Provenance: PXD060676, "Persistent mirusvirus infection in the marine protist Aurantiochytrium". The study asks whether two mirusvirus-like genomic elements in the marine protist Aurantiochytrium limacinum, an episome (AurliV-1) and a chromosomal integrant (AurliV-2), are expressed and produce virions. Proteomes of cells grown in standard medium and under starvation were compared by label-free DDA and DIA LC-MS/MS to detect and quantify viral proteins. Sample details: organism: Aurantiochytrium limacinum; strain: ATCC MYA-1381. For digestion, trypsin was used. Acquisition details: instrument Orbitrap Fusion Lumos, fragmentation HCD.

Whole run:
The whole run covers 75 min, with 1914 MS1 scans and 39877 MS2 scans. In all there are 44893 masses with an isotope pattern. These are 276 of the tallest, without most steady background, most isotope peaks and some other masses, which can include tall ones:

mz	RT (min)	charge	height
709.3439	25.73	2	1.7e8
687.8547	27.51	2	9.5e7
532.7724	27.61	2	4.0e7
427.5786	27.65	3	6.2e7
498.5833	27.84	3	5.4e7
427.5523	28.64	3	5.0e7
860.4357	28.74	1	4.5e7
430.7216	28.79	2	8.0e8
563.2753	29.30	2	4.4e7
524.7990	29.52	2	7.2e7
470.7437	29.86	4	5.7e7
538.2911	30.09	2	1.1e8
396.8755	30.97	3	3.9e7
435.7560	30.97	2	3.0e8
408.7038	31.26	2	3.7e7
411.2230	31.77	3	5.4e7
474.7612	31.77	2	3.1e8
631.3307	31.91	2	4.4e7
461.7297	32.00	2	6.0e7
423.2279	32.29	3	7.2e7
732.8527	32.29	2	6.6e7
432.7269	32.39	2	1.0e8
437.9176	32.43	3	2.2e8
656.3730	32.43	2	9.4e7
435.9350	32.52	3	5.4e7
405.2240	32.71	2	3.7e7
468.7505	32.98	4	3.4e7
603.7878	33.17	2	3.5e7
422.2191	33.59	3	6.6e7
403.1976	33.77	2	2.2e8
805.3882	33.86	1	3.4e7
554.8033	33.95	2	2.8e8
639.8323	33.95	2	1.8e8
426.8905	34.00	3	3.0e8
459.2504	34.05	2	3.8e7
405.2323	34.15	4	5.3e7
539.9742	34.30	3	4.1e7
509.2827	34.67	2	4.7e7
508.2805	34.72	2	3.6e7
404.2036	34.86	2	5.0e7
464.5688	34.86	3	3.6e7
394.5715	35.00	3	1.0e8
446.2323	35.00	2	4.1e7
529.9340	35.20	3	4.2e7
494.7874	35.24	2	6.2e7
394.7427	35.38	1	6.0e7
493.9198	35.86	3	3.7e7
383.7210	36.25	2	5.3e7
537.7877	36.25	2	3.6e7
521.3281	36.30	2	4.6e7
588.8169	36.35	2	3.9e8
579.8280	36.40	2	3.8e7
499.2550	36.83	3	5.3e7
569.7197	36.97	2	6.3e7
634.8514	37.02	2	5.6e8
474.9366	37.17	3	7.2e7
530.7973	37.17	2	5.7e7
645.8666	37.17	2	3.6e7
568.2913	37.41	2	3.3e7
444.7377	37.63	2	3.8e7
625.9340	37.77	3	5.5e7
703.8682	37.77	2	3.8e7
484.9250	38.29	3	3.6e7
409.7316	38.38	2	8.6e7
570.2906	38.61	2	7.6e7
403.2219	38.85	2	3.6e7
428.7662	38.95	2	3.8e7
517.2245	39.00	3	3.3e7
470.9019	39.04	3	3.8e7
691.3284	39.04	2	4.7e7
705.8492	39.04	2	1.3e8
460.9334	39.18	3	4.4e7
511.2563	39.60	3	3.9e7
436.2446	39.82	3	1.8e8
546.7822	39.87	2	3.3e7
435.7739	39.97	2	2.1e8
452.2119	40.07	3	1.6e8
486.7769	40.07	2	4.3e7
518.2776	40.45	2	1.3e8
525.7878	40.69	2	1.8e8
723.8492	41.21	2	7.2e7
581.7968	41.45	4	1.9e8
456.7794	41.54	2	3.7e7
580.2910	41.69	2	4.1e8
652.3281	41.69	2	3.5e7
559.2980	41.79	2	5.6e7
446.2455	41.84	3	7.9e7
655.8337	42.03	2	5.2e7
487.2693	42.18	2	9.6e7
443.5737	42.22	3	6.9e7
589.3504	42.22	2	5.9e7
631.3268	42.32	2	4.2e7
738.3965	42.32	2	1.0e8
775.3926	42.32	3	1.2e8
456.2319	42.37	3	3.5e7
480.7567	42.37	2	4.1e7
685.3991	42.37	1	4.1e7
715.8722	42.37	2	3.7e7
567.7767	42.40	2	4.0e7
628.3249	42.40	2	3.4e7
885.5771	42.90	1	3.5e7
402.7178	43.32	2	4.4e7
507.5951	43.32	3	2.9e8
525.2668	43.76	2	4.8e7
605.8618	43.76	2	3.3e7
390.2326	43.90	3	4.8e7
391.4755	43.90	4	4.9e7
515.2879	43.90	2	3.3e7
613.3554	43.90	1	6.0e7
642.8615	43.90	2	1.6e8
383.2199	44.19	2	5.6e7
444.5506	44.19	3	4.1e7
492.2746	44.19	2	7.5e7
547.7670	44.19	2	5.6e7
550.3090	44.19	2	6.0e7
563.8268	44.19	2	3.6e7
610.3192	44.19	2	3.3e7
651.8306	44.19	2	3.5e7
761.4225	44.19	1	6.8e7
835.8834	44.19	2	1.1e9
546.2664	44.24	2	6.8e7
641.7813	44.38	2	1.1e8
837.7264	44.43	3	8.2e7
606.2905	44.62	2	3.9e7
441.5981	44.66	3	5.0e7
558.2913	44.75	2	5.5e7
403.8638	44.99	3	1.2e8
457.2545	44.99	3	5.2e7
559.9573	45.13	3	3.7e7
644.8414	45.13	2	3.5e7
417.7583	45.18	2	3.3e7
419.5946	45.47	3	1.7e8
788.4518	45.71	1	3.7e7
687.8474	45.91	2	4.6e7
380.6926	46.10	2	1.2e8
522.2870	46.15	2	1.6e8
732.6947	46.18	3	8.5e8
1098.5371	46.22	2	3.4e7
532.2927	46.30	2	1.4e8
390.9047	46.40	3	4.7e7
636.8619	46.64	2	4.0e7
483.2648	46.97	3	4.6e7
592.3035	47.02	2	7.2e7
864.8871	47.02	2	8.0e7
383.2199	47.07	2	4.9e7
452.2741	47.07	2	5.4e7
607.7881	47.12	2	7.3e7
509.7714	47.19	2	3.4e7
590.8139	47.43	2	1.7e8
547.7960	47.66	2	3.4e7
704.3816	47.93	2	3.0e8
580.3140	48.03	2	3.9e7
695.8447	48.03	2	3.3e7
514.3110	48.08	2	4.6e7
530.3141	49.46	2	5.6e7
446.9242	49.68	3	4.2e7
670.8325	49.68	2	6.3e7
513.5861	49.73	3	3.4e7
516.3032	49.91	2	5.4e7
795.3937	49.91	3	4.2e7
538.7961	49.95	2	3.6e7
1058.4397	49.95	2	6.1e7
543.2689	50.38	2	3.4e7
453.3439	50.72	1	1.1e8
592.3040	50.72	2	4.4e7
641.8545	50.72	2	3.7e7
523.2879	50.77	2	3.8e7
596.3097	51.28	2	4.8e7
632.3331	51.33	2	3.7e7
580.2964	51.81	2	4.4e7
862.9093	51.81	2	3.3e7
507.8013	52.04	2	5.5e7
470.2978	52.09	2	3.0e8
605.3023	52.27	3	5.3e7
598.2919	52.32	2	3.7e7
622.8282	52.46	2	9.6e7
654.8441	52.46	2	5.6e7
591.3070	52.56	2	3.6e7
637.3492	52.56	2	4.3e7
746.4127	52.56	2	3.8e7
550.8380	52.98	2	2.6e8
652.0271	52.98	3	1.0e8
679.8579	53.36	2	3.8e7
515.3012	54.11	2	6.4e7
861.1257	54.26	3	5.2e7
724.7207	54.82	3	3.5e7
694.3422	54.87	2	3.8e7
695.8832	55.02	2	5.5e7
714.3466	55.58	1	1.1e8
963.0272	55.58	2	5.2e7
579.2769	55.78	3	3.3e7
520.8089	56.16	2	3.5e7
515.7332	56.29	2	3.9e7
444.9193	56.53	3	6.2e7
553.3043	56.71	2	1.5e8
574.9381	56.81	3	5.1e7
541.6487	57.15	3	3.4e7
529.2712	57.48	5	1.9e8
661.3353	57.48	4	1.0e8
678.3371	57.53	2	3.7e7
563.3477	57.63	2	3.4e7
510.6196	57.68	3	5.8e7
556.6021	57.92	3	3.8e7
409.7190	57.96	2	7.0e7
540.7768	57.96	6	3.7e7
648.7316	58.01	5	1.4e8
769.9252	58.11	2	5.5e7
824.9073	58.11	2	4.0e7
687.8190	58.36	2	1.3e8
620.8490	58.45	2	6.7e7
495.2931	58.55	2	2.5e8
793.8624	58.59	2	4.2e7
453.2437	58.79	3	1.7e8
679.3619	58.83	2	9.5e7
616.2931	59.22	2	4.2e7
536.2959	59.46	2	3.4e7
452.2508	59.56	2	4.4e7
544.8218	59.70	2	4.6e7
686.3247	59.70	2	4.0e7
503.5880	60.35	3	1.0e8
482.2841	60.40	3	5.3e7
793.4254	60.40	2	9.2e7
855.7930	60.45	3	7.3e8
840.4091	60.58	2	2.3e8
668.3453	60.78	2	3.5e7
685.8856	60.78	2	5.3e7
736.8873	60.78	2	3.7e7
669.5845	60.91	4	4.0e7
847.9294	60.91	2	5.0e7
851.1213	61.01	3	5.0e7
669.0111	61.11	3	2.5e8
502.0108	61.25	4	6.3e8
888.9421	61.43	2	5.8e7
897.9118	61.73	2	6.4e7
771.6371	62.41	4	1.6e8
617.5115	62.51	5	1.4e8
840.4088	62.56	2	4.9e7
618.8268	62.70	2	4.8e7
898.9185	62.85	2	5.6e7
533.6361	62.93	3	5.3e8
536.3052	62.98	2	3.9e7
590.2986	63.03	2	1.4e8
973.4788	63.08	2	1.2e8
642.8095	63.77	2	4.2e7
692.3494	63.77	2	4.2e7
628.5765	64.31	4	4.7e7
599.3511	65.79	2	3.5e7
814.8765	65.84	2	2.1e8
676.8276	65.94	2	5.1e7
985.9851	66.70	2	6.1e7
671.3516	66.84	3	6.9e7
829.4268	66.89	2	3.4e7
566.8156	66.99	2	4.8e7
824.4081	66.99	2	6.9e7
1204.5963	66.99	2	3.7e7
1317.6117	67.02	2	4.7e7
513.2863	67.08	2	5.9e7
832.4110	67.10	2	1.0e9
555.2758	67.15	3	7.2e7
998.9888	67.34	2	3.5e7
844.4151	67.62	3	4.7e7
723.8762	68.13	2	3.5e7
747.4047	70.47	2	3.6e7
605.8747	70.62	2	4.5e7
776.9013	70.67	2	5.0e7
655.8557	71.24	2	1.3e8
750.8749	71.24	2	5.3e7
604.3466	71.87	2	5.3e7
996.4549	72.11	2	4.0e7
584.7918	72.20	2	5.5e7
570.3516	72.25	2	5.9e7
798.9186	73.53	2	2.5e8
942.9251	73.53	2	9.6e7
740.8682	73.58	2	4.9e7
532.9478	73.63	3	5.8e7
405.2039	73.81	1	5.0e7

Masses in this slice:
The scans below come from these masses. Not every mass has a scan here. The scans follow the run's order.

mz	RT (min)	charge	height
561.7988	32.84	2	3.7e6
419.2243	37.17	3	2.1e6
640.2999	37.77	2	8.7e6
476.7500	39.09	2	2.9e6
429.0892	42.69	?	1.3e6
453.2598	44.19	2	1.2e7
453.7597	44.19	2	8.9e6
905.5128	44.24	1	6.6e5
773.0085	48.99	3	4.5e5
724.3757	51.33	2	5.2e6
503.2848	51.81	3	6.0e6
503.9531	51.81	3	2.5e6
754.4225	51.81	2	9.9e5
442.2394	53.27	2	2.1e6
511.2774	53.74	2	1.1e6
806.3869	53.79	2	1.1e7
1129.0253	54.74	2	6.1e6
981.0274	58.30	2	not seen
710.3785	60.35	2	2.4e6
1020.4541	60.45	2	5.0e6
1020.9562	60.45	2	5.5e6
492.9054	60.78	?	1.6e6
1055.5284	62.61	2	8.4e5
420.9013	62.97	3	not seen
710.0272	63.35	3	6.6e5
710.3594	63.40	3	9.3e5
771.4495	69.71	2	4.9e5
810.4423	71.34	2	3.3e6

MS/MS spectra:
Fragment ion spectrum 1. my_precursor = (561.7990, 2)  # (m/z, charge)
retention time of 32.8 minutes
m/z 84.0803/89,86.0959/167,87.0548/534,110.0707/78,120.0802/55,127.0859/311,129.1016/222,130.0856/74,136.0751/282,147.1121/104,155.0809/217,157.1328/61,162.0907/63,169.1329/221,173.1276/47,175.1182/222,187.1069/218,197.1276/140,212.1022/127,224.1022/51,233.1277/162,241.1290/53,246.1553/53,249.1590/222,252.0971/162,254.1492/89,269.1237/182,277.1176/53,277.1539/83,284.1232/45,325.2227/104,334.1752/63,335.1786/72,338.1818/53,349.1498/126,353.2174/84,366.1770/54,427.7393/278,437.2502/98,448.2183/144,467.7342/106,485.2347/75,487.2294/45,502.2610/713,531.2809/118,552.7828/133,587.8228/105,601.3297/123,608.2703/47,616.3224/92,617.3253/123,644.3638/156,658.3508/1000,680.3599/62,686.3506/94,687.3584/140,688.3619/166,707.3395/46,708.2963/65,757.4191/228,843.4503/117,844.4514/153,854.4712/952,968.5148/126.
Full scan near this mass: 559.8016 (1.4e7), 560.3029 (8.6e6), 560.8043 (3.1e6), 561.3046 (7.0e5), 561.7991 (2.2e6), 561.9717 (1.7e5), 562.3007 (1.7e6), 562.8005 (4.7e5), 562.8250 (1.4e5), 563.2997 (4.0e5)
Match: GPNPVGVPTER (confidence 0.99)
Ions assigned: 87.0548 imm. N; 127.0859 a2; 155.0809 b2; 169.1329 internal PV-CO; 175.1182 y1; 197.1276 internal PV; 212.1022 internal PN; 241.1290 a3; 252.0971 b3-NH3; 254.1492 internal PVG; 269.1237 b3; 338.1818 a4; 349.1498 b4-NH3; 353.2174 internal PVGV; 366.1770 b4; 427.7393 y8++; 448.2183 b5-NH3; 485.2347 y4-NH3; 502.2610 y4; 601.3297 y5; 658.3508 y6; 757.4191 y7; 854.4712 y8; 968.5148 y9

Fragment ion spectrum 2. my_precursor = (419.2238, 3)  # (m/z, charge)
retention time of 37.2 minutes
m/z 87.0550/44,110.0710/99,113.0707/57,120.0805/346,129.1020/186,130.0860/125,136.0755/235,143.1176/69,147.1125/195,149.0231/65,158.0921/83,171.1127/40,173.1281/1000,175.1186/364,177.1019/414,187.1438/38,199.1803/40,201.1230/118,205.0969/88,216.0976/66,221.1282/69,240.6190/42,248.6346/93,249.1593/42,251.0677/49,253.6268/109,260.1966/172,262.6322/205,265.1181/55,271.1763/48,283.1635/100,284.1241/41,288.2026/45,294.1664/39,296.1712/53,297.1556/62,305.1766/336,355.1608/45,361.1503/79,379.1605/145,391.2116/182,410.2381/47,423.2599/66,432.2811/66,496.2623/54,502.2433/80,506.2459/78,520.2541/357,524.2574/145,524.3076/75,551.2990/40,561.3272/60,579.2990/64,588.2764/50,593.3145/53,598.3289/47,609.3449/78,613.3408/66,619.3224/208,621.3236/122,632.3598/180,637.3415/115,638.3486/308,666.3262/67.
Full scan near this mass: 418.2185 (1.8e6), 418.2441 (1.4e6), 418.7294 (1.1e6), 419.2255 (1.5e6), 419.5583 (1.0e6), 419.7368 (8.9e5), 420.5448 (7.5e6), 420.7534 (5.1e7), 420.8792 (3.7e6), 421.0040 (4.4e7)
Match: unidentified

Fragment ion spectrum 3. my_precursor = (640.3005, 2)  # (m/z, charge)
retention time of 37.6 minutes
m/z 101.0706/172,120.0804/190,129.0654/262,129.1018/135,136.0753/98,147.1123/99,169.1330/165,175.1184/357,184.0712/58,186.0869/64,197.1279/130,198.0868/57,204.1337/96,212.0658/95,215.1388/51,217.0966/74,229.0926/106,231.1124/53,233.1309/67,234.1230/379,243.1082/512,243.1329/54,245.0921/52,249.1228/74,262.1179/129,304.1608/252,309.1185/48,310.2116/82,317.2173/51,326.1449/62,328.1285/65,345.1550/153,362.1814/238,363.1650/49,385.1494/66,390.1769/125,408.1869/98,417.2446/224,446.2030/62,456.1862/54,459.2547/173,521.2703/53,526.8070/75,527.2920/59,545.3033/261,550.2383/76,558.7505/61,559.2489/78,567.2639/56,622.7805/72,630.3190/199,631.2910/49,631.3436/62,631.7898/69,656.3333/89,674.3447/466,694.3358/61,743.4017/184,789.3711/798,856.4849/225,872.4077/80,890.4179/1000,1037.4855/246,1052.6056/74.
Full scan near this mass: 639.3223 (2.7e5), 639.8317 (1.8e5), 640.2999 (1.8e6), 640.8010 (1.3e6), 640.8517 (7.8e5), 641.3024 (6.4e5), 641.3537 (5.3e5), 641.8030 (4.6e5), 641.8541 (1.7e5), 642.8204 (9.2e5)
Match: GANFTDEQIER (confidence 0.99)
Ions assigned: 101.0706 a2; 120.0804 imm. F; 129.0654 b2; 175.1184 y1; 186.0869 internal AN; 215.1388 internal IE-CO; 231.1124 internal FT-H2O; 234.1230 internal NF-CO; 243.1082 b3; 243.1329 internal IE; 249.1228 internal FT; 262.1179 internal NF; 304.1608 y2; 345.1550 internal NFT-H2O; 362.1814 a4; 363.1650 internal NFT; 390.1769 b4; 417.2446 y3; 527.2920 y4-H2O; 545.3033 y4; 567.2639 y9-H2O++; 631.2910 parent-H2O++; 631.7898 parent-NH3++; 656.3333 y5-H2O; 674.3447 y5; 789.3711 y6; 872.4077 y7-H2O; 890.4179 y7; 1037.4855 y8

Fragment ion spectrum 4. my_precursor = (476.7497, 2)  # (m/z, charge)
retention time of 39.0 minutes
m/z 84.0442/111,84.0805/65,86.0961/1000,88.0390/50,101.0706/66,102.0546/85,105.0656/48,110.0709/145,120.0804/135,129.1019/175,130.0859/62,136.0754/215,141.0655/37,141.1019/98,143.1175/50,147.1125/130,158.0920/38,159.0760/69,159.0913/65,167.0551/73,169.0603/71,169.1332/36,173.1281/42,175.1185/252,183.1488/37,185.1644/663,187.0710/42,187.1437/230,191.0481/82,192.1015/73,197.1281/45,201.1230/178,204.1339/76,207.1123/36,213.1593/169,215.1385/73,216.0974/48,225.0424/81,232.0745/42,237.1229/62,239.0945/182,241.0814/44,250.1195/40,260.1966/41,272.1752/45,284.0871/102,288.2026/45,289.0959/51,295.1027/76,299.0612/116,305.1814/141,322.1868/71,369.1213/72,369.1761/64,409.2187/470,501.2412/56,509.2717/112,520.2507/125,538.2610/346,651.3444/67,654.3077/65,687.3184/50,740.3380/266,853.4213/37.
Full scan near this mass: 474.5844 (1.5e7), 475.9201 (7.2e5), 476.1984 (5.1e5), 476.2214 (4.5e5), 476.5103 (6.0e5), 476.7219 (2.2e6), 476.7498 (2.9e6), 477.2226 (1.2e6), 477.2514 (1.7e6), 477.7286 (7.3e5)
Match: VLCQGFTGK (confidence 0.98)
Ions assigned: 84.0442 imm. Q-NH3; 84.0805 imm. K-NH3; 86.0961 imm. L/I; 101.0706 imm. Q; 120.0804 imm. F; 129.1019 y1-H2O; 130.0859 y1-NH3; 147.1125 y1; 185.1644 a2; 204.1339 y2; 213.1593 b2; 289.0959 internal CQG; 305.1814 y3; 509.2717 y5; 740.3380 y7; 853.4213 y8

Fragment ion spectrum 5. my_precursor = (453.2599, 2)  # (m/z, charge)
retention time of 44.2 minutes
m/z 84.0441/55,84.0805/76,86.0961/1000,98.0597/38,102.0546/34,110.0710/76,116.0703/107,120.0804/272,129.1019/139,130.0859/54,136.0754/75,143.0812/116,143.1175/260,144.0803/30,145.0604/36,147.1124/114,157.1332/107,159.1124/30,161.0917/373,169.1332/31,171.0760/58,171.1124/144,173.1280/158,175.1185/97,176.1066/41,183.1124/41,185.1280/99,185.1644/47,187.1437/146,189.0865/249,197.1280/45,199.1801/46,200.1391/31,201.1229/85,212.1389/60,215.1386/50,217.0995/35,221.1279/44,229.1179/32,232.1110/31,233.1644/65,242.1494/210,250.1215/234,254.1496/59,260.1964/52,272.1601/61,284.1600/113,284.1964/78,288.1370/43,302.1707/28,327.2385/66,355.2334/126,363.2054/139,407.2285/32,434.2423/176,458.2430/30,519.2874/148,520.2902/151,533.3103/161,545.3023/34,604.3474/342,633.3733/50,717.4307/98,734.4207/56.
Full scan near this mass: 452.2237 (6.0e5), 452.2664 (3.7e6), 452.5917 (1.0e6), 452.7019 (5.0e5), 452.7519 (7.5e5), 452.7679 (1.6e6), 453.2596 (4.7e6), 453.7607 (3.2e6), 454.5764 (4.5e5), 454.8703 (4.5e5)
Match: TSIAVAICK (confidence 0.99)
Ions assigned: 84.0805 imm. K-NH3; 86.0961 imm. L/I; 129.1019 y1-H2O; 130.0859 y1-NH3; 143.1175 internal AV-CO; 147.1124 y1; 157.1332 internal IA-CO; 161.0917 a2; 171.0760 b2-H2O; 171.1124 internal AV; 173.1280 internal SI-CO; 183.1124 internal SI-H2O; 185.1280 internal IA; 189.0865 b2; 201.1229 internal SI; 217.0995 internal IC; 232.1110 y2-H2O; 242.1494 internal AVA; 250.1215 y2; 254.1496 internal SIA-H2O; 272.1601 internal SIA; 284.1600 b3-H2O; 284.1964 internal IAV; 288.1370 internal AIC; 302.1707 b3; 355.2334 internal IAVA; 363.2054 y3; 434.2423 y4; 533.3103 y5; 604.3474 y6; 717.4307 y7

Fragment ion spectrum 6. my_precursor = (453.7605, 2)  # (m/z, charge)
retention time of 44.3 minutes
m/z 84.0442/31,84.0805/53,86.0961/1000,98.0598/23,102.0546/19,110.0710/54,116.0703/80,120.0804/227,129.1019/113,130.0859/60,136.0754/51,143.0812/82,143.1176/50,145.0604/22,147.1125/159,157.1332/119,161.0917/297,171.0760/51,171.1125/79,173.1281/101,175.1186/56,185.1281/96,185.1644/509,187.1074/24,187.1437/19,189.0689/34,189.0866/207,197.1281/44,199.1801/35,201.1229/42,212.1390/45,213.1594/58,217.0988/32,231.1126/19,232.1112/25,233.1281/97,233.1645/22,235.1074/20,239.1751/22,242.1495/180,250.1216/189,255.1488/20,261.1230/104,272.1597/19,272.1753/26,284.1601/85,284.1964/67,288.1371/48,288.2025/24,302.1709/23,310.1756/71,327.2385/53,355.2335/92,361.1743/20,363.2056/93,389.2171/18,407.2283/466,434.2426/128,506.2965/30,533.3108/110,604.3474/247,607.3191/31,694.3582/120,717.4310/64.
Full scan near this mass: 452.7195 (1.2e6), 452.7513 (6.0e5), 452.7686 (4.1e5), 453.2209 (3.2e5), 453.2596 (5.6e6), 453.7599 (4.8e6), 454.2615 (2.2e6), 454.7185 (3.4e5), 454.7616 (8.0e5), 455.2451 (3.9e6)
Match: TSIAVAICK with an M+1 precursor (confidence 0.99)
Ions assigned: 84.0805 imm. K-NH3; 86.0961 imm. L/I; 129.1019 y1-H2O; 130.0859 y1-NH3; 143.1176 internal AV-CO; 147.1125 y1; 157.1332 internal IA-CO; 161.0917 a2; 171.0760 b2-H2O; 171.1125 internal AV; 173.1281 internal SI-CO; 185.1281 internal IA; 189.0866 b2; 201.1229 internal SI; 217.0988 internal IC; 232.1112 y2-H2O; 242.1495 internal AVA; 250.1216 y2; 272.1597 internal SIA; 284.1601 b3-H2O; 284.1964 internal IAV; 288.1371 internal AIC; 302.1709 b3; 355.2335 internal IAVA; 363.2056 y3; 434.2426 y4; 533.3108 y5; 604.3474 y6; 717.4310 y7

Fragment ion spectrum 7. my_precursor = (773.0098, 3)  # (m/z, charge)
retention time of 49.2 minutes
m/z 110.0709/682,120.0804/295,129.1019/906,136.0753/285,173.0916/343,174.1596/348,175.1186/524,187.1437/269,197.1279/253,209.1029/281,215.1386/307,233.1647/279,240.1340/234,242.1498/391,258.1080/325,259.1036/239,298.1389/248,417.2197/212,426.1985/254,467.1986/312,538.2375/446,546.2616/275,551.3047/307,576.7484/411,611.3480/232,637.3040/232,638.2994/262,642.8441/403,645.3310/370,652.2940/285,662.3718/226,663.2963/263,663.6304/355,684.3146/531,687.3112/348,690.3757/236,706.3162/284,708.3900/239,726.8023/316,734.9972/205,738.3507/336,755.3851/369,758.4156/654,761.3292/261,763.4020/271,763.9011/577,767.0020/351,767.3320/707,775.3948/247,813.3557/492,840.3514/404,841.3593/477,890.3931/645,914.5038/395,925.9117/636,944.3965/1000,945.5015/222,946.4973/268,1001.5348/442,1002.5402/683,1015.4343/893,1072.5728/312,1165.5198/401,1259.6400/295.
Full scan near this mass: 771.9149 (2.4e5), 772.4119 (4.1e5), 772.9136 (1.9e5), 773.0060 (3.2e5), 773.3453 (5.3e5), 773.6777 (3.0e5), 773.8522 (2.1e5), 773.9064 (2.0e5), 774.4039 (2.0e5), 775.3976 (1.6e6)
Match: NSGAHAVVEGAGDHAMEYMTGGR (confidence 0.99)
Ions assigned: 110.0709 imm. H; 136.0753 imm. Y; 175.1186 y1; 258.1080 internal EGA; 259.1036 b3; 467.1986 b5; 538.2375 b6; 576.7484 y10++; 637.3040 b7; 684.3146 y6; 687.3112 b15++; 726.8023 y14++; 734.9972 y22+++; 767.0020 parent-H2O+++; 767.3320 parent-NH3+++; 813.3557 y7; 890.3931 y17++; 925.9117 y18++; 944.3965 y8; 1015.4343 y9; 1165.5198 b13

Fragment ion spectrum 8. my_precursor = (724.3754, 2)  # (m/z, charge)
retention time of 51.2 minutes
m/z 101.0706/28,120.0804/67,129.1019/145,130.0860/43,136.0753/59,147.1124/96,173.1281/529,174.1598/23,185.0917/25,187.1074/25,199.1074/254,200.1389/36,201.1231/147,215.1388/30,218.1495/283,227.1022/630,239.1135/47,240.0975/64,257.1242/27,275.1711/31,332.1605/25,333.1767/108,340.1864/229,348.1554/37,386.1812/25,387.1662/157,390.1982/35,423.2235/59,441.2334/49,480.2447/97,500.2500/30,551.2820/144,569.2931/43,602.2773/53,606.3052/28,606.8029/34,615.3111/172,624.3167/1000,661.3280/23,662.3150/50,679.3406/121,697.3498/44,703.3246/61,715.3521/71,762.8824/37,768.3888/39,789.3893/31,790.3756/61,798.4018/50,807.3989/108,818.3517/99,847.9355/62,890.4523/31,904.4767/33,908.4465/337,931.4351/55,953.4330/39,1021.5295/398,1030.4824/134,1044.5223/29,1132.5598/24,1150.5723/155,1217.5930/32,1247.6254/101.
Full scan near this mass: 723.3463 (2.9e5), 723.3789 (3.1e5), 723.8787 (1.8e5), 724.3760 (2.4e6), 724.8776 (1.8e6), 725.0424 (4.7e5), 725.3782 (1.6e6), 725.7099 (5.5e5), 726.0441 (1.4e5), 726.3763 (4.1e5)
Match: TVPELTQQAFDAK (confidence 0.99)
Ions assigned: 101.0706 imm. Q; 120.0804 imm. F; 129.1019 y1-H2O; 130.0860 y1-NH3; 147.1124 y1; 173.1281 a2; 199.1074 internal PE-CO; 200.1389 y2-H2O; 201.1231 b2; 215.1388 internal LT; 218.1495 y2; 227.1022 internal PE; 257.1242 internal QQ; 333.1767 y3; 340.1864 internal PEL; 441.2334 internal PELT; 480.2447 y4; 551.2820 y5; 569.2931 internal PELTQ; 615.3111 y11-H2O++; 624.3167 y11++; 661.3280 y6-H2O; 662.3150 y6-NH3; 679.3406 y6; 697.3498 internal PELTQQ; 789.3893 y7-H2O; 790.3756 y7-NH3; 807.3989 y7; 908.4465 y8; 1021.5295 y9; 1132.5598 y10-H2O; 1150.5723 y10; 1247.6254 y11

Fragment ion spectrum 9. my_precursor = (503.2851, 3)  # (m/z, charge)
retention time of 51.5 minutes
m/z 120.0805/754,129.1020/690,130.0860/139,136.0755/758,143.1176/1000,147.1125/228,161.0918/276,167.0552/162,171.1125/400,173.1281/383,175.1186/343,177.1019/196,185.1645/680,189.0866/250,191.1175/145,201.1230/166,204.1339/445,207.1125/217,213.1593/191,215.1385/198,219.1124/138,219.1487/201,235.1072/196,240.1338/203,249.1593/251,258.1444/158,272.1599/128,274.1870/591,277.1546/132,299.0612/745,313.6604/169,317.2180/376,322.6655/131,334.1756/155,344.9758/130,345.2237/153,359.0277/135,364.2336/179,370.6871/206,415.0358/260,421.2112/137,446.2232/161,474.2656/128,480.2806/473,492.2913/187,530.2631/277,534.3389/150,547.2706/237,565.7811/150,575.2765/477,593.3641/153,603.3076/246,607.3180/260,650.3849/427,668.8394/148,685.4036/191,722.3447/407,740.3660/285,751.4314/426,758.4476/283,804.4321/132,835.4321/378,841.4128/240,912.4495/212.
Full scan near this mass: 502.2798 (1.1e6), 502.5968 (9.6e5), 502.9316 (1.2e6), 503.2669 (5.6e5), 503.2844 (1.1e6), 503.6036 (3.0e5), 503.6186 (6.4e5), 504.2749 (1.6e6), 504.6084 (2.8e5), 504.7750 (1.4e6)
Match: TSEKTPLTGLYLGK (confidence 0.99)
Ions assigned: 129.1020 y1-H2O; 130.0860 y1-NH3; 136.0755 imm. Y; 147.1125 y1; 161.0918 a2; 189.0866 b2; 204.1339 y2; 272.1599 internal LTG; 313.6604 b6-H2O++; 317.2180 y3; 322.6655 b6++; 334.1756 internal GLY; 446.2232 b4; 480.2806 y4; 547.2706 b5; 593.3641 y5; 650.3849 y6; 751.4314 y7

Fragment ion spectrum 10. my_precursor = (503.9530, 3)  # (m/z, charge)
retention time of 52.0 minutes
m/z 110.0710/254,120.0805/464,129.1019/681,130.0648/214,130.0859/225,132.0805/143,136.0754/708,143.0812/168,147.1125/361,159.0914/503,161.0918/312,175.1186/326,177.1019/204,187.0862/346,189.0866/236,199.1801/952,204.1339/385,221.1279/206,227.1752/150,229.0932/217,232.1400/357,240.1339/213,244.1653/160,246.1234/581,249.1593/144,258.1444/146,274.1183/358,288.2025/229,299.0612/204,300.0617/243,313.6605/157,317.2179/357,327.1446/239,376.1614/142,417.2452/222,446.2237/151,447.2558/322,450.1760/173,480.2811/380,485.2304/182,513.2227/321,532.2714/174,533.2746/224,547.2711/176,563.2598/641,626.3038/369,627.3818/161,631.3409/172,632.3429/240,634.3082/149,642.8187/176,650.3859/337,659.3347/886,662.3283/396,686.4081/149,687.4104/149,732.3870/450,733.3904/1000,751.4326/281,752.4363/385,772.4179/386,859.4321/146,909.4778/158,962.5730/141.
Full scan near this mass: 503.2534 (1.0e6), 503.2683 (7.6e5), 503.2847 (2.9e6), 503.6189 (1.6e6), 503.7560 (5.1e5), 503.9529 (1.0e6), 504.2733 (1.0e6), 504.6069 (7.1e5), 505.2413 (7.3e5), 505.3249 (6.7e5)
Match: TSEKTPLTGLYLGK with an M+2 precursor (confidence 0.99)
Ions assigned: 129.1019 y1-H2O; 130.0859 y1-NH3; 136.0754 imm. Y; 147.1125 y1; 161.0918 a2; 189.0866 b2; 204.1339 y2; 313.6605 b6-H2O++; 317.2179 y3; 446.2237 b4; 447.2558 internal GLYL; 480.2811 y4; 547.2711 b5; 650.3859 y6; 751.4326 y7; 752.4363 y7 13C

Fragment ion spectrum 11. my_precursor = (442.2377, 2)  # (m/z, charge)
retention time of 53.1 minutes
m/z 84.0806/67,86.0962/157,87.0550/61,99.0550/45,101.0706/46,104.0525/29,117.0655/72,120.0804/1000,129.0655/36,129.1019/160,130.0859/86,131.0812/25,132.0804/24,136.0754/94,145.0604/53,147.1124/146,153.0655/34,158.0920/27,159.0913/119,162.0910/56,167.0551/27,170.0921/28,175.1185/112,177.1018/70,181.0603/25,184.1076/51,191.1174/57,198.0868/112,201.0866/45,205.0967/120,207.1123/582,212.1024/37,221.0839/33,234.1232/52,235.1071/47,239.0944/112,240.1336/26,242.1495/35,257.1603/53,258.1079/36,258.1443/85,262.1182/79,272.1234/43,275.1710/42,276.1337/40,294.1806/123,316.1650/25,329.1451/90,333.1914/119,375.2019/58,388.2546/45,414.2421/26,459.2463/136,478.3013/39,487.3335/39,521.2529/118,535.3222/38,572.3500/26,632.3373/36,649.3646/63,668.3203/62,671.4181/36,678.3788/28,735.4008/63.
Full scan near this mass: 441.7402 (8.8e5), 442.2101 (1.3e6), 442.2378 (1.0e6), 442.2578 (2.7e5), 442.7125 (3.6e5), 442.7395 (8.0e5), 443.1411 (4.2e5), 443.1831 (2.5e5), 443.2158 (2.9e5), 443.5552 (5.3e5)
Match: FGAEAIFK with an M+1 precursor (confidence 0.80)
Ions assigned: 84.0806 imm. K-NH3; 86.0962 imm. L/I; 120.0804 imm. F; 129.1019 y1-H2O; 130.0859 y1-NH3; 147.1124 y1; 177.1018 a2; 205.0967 b2; 258.1079 internal GAE; 272.1234 internal AEA; 276.1337 b3; 294.1806 y2; 329.1451 internal GAEA; 478.3013 y4; 678.3788 y6; 735.4008 y7

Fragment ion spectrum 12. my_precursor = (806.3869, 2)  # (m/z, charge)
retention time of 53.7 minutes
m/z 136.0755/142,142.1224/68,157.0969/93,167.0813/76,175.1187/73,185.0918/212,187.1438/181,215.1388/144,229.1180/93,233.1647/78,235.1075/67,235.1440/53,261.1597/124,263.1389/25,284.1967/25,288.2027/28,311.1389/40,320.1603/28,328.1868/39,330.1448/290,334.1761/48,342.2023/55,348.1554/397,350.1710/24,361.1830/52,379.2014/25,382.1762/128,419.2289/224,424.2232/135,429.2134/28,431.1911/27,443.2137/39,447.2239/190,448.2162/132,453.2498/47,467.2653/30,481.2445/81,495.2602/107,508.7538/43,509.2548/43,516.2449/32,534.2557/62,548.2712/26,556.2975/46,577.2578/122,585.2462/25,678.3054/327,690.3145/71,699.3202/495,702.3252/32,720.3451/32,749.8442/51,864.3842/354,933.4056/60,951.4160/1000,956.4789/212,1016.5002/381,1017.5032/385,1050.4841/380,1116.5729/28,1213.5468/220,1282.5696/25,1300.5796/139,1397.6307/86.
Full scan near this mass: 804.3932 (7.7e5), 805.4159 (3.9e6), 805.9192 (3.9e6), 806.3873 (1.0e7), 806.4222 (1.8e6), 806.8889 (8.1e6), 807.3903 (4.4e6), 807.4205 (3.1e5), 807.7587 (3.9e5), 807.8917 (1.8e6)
Match: ITPSYVSWTESGER (confidence 0.99)
Ions assigned: 136.0755 imm. Y; 157.0969 internal PS-CO; 167.0813 internal PS-H2O; 175.1187 y1; 185.0918 internal PS; 187.1438 a2; 215.1388 b2; 235.1440 internal YV-CO; 263.1389 internal YV; 284.1967 a3; 330.1448 internal PSY-H2O; 348.1554 internal PSY; 350.1710 internal SYV; 361.1830 y3; 431.1911 y4-NH3; 447.2239 internal PSYV; 448.2162 y4; 534.2557 internal PSYVS; 577.2578 y5; 678.3054 y6; 690.3145 y12-H2O++; 699.3202 y12++; 749.8442 y13++; 864.3842 y7; 933.4056 y8-H2O; 951.4160 y8; 1017.5032 b9-H2O; 1050.4841 y9; 1213.5468 y10; 1282.5696 y11-H2O; 1300.5796 y11; 1397.6307 y12

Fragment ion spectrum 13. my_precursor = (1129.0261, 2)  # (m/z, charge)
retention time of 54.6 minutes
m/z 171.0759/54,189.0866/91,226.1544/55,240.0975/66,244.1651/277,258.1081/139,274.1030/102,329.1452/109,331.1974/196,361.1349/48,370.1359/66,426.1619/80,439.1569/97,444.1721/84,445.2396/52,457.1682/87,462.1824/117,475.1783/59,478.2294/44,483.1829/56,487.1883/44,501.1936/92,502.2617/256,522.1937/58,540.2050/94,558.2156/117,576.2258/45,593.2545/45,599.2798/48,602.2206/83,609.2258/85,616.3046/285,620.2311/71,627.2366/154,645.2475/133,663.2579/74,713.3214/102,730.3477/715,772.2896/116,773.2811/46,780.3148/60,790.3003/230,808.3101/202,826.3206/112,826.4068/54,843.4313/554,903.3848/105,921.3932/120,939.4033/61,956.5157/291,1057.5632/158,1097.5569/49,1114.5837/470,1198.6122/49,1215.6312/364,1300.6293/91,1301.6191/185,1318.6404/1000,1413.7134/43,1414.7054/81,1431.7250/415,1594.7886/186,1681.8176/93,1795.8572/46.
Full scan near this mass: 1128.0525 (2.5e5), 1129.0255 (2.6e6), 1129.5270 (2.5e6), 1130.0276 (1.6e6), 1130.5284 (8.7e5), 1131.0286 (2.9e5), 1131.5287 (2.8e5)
Match: TSSADGGSYICTGTLLNNGNSPK (confidence 0.99)
Ions assigned: 171.0759 b2-H2O; 189.0866 b2; 226.1544 y2-H2O; 244.1651 y2; 258.1081 b3-H2O; 274.1030 internal SAD; 329.1452 b4-H2O; 331.1974 y3; 361.1349 internal SSAD; 444.1721 b5-H2O; 445.2396 y4; 462.1824 b5; 501.1936 b6-H2O; 502.2617 y5; 558.2156 b7-H2O; 576.2258 b7; 599.2798 y6-NH3; 616.3046 y6; 645.2475 b8-H2O; 663.2579 b8; 713.3214 y7-NH3; 730.3477 y7; 808.3101 b9-H2O; 826.3206 b9; 826.4068 y8-NH3; 843.4313 y8; 921.3932 b10-H2O; 939.4033 b10; 956.5157 y9; 1057.5632 y10; 1097.5569 y11-NH3; 1114.5837 y11; 1198.6122 y12-NH3; 1215.6312 y12; 1300.6293 y13-H2O; 1301.6191 y13-NH3; 1318.6404 y13; 1413.7134 y14-H2O; 1414.7054 y14-NH3; 1431.7250 y14; 1594.7886 y15; 1681.8176 y16; 1795.8572 y18

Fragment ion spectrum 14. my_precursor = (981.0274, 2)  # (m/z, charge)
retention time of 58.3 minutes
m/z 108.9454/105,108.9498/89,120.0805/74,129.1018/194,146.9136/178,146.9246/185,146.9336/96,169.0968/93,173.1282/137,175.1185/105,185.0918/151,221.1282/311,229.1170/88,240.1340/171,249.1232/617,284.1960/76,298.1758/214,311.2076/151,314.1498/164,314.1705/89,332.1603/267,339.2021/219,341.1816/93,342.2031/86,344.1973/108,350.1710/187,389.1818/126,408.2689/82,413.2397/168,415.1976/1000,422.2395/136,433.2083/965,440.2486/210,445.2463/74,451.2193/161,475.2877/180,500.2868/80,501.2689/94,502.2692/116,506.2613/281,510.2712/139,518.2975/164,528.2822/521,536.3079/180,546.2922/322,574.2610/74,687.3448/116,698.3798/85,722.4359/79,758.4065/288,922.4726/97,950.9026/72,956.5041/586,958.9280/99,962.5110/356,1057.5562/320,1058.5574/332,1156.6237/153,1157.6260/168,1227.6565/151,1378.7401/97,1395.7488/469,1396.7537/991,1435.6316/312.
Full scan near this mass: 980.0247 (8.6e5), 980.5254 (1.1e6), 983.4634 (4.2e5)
Match: TFTTIPAAVTPTPADGALSK with an M+2 precursor (confidence 0.99)
Ions assigned: 120.0805 imm. F; 129.1018 y1-H2O; 221.1282 a2; 240.1340 internal PAA; 249.1232 b2; 298.1758 internal VTP; 332.1603 b3-H2O; 339.2021 internal PAAV; 350.1710 b3; 413.2397 internal TTIP; 433.2083 b4-H2O; 440.2486 internal PAAVT; 451.2193 b4; 475.2877 y5; 546.2922 b5-H2O; 698.3798 y15++; 758.4065 y8; 956.5041 y10; 1057.5562 y11; 1058.5574 y11 13C; 1156.6237 y12; 1157.6260 y12 13C; 1227.6565 y13; 1395.7488 y15; 1396.7537 y15 13C

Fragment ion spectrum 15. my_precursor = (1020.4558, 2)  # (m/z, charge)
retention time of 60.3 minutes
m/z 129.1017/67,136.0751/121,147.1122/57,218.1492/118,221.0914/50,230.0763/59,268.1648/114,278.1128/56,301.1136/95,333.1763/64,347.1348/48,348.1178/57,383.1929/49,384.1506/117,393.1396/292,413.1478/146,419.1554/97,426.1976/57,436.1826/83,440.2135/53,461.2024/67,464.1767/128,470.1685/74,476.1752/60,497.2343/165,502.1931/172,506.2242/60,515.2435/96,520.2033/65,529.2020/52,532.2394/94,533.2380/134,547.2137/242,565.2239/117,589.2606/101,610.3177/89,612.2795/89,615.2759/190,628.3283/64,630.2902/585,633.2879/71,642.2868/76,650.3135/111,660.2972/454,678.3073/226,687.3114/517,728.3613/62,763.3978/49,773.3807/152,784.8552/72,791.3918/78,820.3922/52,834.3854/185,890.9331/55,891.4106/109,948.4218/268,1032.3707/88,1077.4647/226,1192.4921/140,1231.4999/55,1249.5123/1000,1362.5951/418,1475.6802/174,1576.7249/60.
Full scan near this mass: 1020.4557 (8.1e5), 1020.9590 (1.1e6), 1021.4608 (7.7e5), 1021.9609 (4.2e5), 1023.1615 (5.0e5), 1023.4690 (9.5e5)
Match: YGGDATLIGDEGGFGPPCDAK (confidence 0.99)
Ions assigned: 129.1017 y1-H2O; 136.0751 imm. Y; 147.1122 y1; 218.1492 y2; 221.0914 b2; 230.0763 internal GGD; 278.1128 b3; 301.1136 internal GGDA; 333.1763 y3; 393.1396 b4; 413.1478 internal PPCD; 419.1554 y4-NH3; 436.1826 y4; 464.1767 b5; 533.2380 y5; 547.2137 b6-H2O; 565.2239 b6; 612.2795 y6-H2O; 630.2902 y6; 650.3135 a7; 660.2972 b7-H2O; 678.3073 b7; 687.3114 y7; 763.3978 a8; 773.3807 b8-H2O; 791.3918 b8; 834.3854 y8; 948.4218 y10; 1077.4647 y11; 1192.4921 y12; 1231.4999 y13-H2O; 1249.5123 y13; 1362.5951 y14; 1475.6802 y15; 1576.7249 y16

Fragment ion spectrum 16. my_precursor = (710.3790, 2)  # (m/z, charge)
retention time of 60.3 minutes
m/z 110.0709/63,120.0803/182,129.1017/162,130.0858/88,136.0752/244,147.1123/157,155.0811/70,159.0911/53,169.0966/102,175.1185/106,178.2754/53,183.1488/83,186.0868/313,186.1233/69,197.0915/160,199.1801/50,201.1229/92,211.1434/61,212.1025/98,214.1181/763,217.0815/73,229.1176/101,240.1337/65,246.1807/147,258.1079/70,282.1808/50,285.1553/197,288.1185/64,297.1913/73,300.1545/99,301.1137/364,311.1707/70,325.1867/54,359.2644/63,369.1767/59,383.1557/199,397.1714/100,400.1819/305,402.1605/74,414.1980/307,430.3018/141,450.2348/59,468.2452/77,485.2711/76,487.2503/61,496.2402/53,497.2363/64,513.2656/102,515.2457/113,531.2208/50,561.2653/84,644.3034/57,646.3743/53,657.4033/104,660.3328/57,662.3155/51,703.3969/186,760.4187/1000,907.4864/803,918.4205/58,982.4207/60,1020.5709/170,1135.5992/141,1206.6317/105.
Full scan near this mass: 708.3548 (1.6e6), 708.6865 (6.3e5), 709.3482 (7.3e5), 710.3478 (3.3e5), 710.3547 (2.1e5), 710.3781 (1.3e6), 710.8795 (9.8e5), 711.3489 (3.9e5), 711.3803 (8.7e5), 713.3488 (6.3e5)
Match: no peptide assigned

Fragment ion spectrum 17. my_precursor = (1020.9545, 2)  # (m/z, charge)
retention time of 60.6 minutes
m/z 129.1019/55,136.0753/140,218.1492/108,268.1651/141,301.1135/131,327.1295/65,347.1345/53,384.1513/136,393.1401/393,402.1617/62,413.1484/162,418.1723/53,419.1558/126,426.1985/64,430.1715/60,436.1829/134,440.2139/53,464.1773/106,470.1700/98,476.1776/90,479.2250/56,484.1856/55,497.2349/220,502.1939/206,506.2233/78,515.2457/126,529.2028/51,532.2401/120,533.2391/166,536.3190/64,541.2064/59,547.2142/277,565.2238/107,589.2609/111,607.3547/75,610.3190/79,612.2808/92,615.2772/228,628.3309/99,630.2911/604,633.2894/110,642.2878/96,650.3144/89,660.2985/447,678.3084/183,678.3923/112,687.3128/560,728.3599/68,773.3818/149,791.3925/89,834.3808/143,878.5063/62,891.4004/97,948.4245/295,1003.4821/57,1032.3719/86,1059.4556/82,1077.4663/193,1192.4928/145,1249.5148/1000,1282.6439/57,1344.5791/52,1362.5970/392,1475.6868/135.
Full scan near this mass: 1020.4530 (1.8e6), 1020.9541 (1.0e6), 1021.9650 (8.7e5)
Match: YGGDATLIGDEGGFGPPCDAK with an M+1 precursor (confidence 0.99)
Ions assigned: 129.1019 y1-H2O; 136.0753 imm. Y; 218.1492 y2; 301.1135 internal GGDA; 393.1401 b4; 413.1484 internal PPCD; 418.1723 y4-H2O; 419.1558 y4-NH3; 436.1829 y4; 464.1773 b5; 484.1856 internal PPCDA; 533.2391 y5; 547.2142 b6-H2O; 565.2238 b6; 612.2808 y6-H2O; 630.2911 y6; 650.3144 a7; 660.2985 b7-H2O; 678.3084 b7; 687.3128 y7; 773.3818 b8-H2O; 791.3925 b8; 834.3808 y8; 891.4004 y9; 948.4245 y10; 1059.4556 y11-H2O; 1077.4663 y11; 1192.4928 y12; 1249.5148 y13; 1344.5791 y14-H2O; 1362.5970 y14; 1475.6868 y15

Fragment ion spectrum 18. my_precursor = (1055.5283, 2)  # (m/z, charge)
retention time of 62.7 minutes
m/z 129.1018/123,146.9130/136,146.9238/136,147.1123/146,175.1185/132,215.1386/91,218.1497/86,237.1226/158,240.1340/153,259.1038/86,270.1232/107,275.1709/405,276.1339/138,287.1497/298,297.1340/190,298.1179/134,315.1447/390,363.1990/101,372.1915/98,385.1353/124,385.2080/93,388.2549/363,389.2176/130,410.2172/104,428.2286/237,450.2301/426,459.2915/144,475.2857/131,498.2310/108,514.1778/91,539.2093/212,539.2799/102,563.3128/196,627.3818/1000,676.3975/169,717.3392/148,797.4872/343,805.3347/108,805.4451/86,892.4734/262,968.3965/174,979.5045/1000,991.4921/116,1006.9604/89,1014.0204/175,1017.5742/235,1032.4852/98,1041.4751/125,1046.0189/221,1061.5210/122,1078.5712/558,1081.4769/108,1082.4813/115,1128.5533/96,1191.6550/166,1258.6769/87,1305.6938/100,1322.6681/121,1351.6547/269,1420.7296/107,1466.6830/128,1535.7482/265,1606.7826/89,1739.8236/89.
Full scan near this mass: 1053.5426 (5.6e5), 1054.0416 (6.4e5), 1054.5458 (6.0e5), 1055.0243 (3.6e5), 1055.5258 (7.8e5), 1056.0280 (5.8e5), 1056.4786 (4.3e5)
Match: QWISSGGAGTMGYGLPSAIGAK with an M+1 precursor (confidence 0.90)
Ions assigned: 129.1018 y1-H2O; 147.1123 y1; 218.1497 y2; 275.1709 y3; 287.1497 a2; 297.1340 b2-H2O; 298.1179 b2-NH3; 315.1447 b2; 388.2549 y4; 410.2172 b3-H2O; 428.2286 b3; 459.2915 y5; 498.2310 b4-NH3; 1046.0189 parent-H2O++; 1322.6681 y14; 1466.6830 b15

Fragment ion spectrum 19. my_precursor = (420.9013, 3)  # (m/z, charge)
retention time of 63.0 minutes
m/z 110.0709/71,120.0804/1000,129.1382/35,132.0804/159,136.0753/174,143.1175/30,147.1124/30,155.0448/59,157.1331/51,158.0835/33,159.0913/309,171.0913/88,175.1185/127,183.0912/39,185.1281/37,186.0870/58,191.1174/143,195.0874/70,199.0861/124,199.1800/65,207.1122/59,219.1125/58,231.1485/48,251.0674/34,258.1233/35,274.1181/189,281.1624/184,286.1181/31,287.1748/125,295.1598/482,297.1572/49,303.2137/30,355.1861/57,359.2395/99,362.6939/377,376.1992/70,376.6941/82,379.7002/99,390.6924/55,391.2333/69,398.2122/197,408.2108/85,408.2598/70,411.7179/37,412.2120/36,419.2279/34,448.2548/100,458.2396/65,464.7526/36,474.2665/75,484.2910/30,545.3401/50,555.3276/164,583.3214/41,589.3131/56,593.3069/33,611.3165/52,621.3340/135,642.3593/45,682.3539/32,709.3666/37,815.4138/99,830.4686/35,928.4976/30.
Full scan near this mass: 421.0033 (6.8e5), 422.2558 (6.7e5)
Match: FAIIGHFDALR with an M+1 precursor (confidence 0.99)
Ions assigned: 110.0709 imm. H; 120.0804 imm. F; 175.1185 y1; 191.1174 a2; 219.1125 b2; 359.2395 y3; 379.7002 y6++; 408.2108 y7++; 464.7526 y8++; 474.2665 y4; 484.2910 b5-H2O; 621.3340 y5; 815.4138 y7; 928.4976 y8

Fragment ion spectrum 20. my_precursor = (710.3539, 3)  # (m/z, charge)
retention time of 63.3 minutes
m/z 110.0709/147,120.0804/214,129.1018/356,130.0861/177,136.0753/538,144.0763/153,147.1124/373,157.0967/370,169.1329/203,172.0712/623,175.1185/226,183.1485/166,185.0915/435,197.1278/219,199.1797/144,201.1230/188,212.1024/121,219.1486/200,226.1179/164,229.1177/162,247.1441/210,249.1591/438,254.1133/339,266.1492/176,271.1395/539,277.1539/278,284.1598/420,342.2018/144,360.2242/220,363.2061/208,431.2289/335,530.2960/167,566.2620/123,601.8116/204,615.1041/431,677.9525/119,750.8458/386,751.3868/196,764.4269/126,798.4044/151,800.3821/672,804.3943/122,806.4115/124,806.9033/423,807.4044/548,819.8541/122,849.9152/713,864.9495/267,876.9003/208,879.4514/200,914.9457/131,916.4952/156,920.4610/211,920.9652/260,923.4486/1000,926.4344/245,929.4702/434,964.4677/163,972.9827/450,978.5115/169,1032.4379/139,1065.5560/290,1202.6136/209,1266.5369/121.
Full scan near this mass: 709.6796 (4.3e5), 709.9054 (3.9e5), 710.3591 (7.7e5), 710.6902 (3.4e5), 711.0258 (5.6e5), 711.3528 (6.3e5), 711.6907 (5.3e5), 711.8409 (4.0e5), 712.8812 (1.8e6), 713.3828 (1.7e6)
Match: NGVEVQGELHSVDQYLNVK with an M+1 precursor (confidence 0.80); or N[+0.9840]GVEVQGELHSVDQYLNVK (confidence 0.05)
The extra dalton could be deamidation or an isotope peak.
Ions assigned (best match): 110.0709 imm. H; 129.1018 y1-H2O; 130.0861 y1-NH3; 136.0753 imm. Y; 144.0763 a2; 147.1124 y1; 172.0712 b2; 254.1133 b3-NH3; 271.1395 b3; 360.2242 y3; 431.2289 y7-H2O++; 601.8116 y10++; 751.3868 y13++; 764.4269 y6; 806.4115 y14-H2O++; 806.9033 y14-NH3++; 807.4044 y14-NH3++ 13C; 864.9495 y15++; 879.4514 y7; 920.4610 y16-H2O++; 920.9652 y16-NH3++; 929.4702 y16++; 1065.5560 y9; 1202.6136 y10

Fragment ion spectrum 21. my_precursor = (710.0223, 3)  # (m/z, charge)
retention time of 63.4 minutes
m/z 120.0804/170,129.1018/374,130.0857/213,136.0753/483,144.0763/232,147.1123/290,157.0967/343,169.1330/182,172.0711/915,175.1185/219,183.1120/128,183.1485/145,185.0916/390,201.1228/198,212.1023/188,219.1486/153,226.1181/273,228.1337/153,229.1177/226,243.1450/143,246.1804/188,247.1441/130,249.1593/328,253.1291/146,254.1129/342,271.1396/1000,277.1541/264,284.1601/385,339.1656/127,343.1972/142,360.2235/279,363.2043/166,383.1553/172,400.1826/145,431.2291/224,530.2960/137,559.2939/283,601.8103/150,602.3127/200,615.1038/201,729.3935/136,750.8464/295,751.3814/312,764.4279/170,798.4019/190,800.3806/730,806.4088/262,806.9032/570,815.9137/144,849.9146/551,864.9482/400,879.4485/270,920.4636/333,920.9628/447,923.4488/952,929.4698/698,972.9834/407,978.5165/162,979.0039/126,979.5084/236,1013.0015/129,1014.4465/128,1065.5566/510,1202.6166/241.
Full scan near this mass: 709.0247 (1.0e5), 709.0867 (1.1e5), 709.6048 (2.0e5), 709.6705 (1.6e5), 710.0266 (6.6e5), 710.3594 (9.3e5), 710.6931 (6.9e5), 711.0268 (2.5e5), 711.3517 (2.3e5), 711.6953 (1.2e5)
Match: NGVEVQGELHSVDQYLNVK (confidence 0.90)
Ions assigned: 129.1018 y1-H2O; 130.0857 y1-NH3; 136.0753 imm. Y; 144.0763 a2; 147.1123 y1; 157.0967 internal GV; 172.0711 b2; 201.1228 internal VE-CO; 228.1337 internal VQ; 229.1177 internal VE; 243.1450 a3; 246.1804 y2; 249.1593 internal YL-CO; 253.1291 b3-H2O; 254.1129 b3-NH3; 271.1396 b3; 277.1541 internal YL; 343.1972 y3-NH3; 360.2235 y3; 383.1553 b4-NH3; 400.1826 b4; 431.2291 y7-H2O++; 601.8103 y10++; 602.3127 y10++ 13C; 751.3814 y13++; 764.4279 y6; 806.4088 y14-H2O++; 806.9032 y14-NH3++; 864.9482 y15++; 879.4485 y7; 920.4636 y16-H2O++; 920.9628 y16-NH3++; 929.4698 y16++; 978.5165 y8; 979.0039 y17++; 979.5084 y17++ 13C; 1065.5566 y9; 1202.6166 y10

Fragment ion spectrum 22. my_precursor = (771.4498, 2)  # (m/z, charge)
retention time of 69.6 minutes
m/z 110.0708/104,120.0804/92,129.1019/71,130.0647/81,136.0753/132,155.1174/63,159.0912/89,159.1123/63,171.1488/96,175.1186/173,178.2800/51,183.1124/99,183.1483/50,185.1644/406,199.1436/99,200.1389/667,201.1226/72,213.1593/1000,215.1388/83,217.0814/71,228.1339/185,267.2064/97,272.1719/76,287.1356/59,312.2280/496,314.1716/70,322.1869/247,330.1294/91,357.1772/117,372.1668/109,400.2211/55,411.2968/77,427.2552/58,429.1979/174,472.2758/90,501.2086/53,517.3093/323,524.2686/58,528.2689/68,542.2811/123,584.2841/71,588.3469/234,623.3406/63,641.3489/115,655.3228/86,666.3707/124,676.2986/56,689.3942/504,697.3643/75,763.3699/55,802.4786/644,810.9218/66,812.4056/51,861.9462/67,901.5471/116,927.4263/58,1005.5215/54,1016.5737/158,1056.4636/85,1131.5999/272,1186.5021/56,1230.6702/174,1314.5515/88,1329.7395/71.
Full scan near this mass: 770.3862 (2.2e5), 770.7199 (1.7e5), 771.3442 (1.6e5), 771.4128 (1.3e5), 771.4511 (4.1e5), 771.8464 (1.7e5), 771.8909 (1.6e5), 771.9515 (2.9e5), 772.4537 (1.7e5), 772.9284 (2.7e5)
Match: not identified

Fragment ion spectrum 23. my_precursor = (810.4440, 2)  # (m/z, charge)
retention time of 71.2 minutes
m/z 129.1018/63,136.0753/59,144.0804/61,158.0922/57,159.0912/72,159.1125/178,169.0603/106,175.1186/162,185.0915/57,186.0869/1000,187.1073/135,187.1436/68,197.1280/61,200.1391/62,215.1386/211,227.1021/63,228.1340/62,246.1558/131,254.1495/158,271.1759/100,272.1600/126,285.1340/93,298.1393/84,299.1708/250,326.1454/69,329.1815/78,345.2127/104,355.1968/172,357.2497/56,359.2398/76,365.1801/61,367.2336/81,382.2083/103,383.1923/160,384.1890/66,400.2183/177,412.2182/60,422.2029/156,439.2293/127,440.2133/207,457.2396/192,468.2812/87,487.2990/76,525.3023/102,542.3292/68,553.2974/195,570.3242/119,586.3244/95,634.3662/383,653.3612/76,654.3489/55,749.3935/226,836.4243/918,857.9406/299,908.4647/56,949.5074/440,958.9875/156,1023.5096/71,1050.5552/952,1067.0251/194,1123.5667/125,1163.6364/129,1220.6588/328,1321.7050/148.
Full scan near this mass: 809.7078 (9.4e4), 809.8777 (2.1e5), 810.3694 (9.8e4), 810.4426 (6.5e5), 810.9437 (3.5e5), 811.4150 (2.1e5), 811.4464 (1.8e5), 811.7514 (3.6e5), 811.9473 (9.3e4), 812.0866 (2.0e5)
Match: unassigned

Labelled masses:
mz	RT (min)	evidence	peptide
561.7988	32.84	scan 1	GPNPVGVPTER
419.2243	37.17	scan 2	unknown
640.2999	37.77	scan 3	GANFTDEQIER
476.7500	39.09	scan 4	VLCQGFTGK
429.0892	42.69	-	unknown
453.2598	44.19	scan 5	TSIAVAICK
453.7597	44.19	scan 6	TSIAVAICK with an M+1 precursor
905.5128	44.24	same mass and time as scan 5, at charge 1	TSIAVAICK
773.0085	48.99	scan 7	NSGAHAVVEGAGDHAMEYMTGGR
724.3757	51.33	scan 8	TVPELTQQAFDAK
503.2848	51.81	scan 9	TSEKTPLTGLYLGK
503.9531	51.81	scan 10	TSEKTPLTGLYLGK with an M+2 precursor
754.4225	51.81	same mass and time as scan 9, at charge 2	TSEKTPLTGLYLGK
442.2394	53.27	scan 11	FGAEAIFK with an M+1 precursor (uncertain)
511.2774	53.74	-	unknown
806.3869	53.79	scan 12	ITPSYVSWTESGER
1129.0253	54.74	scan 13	TSSADGGSYICTGTLLNNGNSPK
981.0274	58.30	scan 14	TFTTIPAAVTPTPADGALSK with an M+2 precursor
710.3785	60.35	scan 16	unknown
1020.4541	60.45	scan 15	YGGDATLIGDEGGFGPPCDAK
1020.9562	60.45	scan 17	YGGDATLIGDEGGFGPPCDAK with an M+1 precursor
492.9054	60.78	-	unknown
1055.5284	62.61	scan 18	QWISSGGAGTMGYGLPSAIGAK with an M+1 precursor
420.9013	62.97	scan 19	FAIIGHFDALR with an M+1 precursor
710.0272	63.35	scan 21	NGVEVQGELHSVDQYLNVK
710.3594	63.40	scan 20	NGVEVQGELHSVDQYLNVK with an M+1 precursor (uncertain)
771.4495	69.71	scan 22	unknown
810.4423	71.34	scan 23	unknown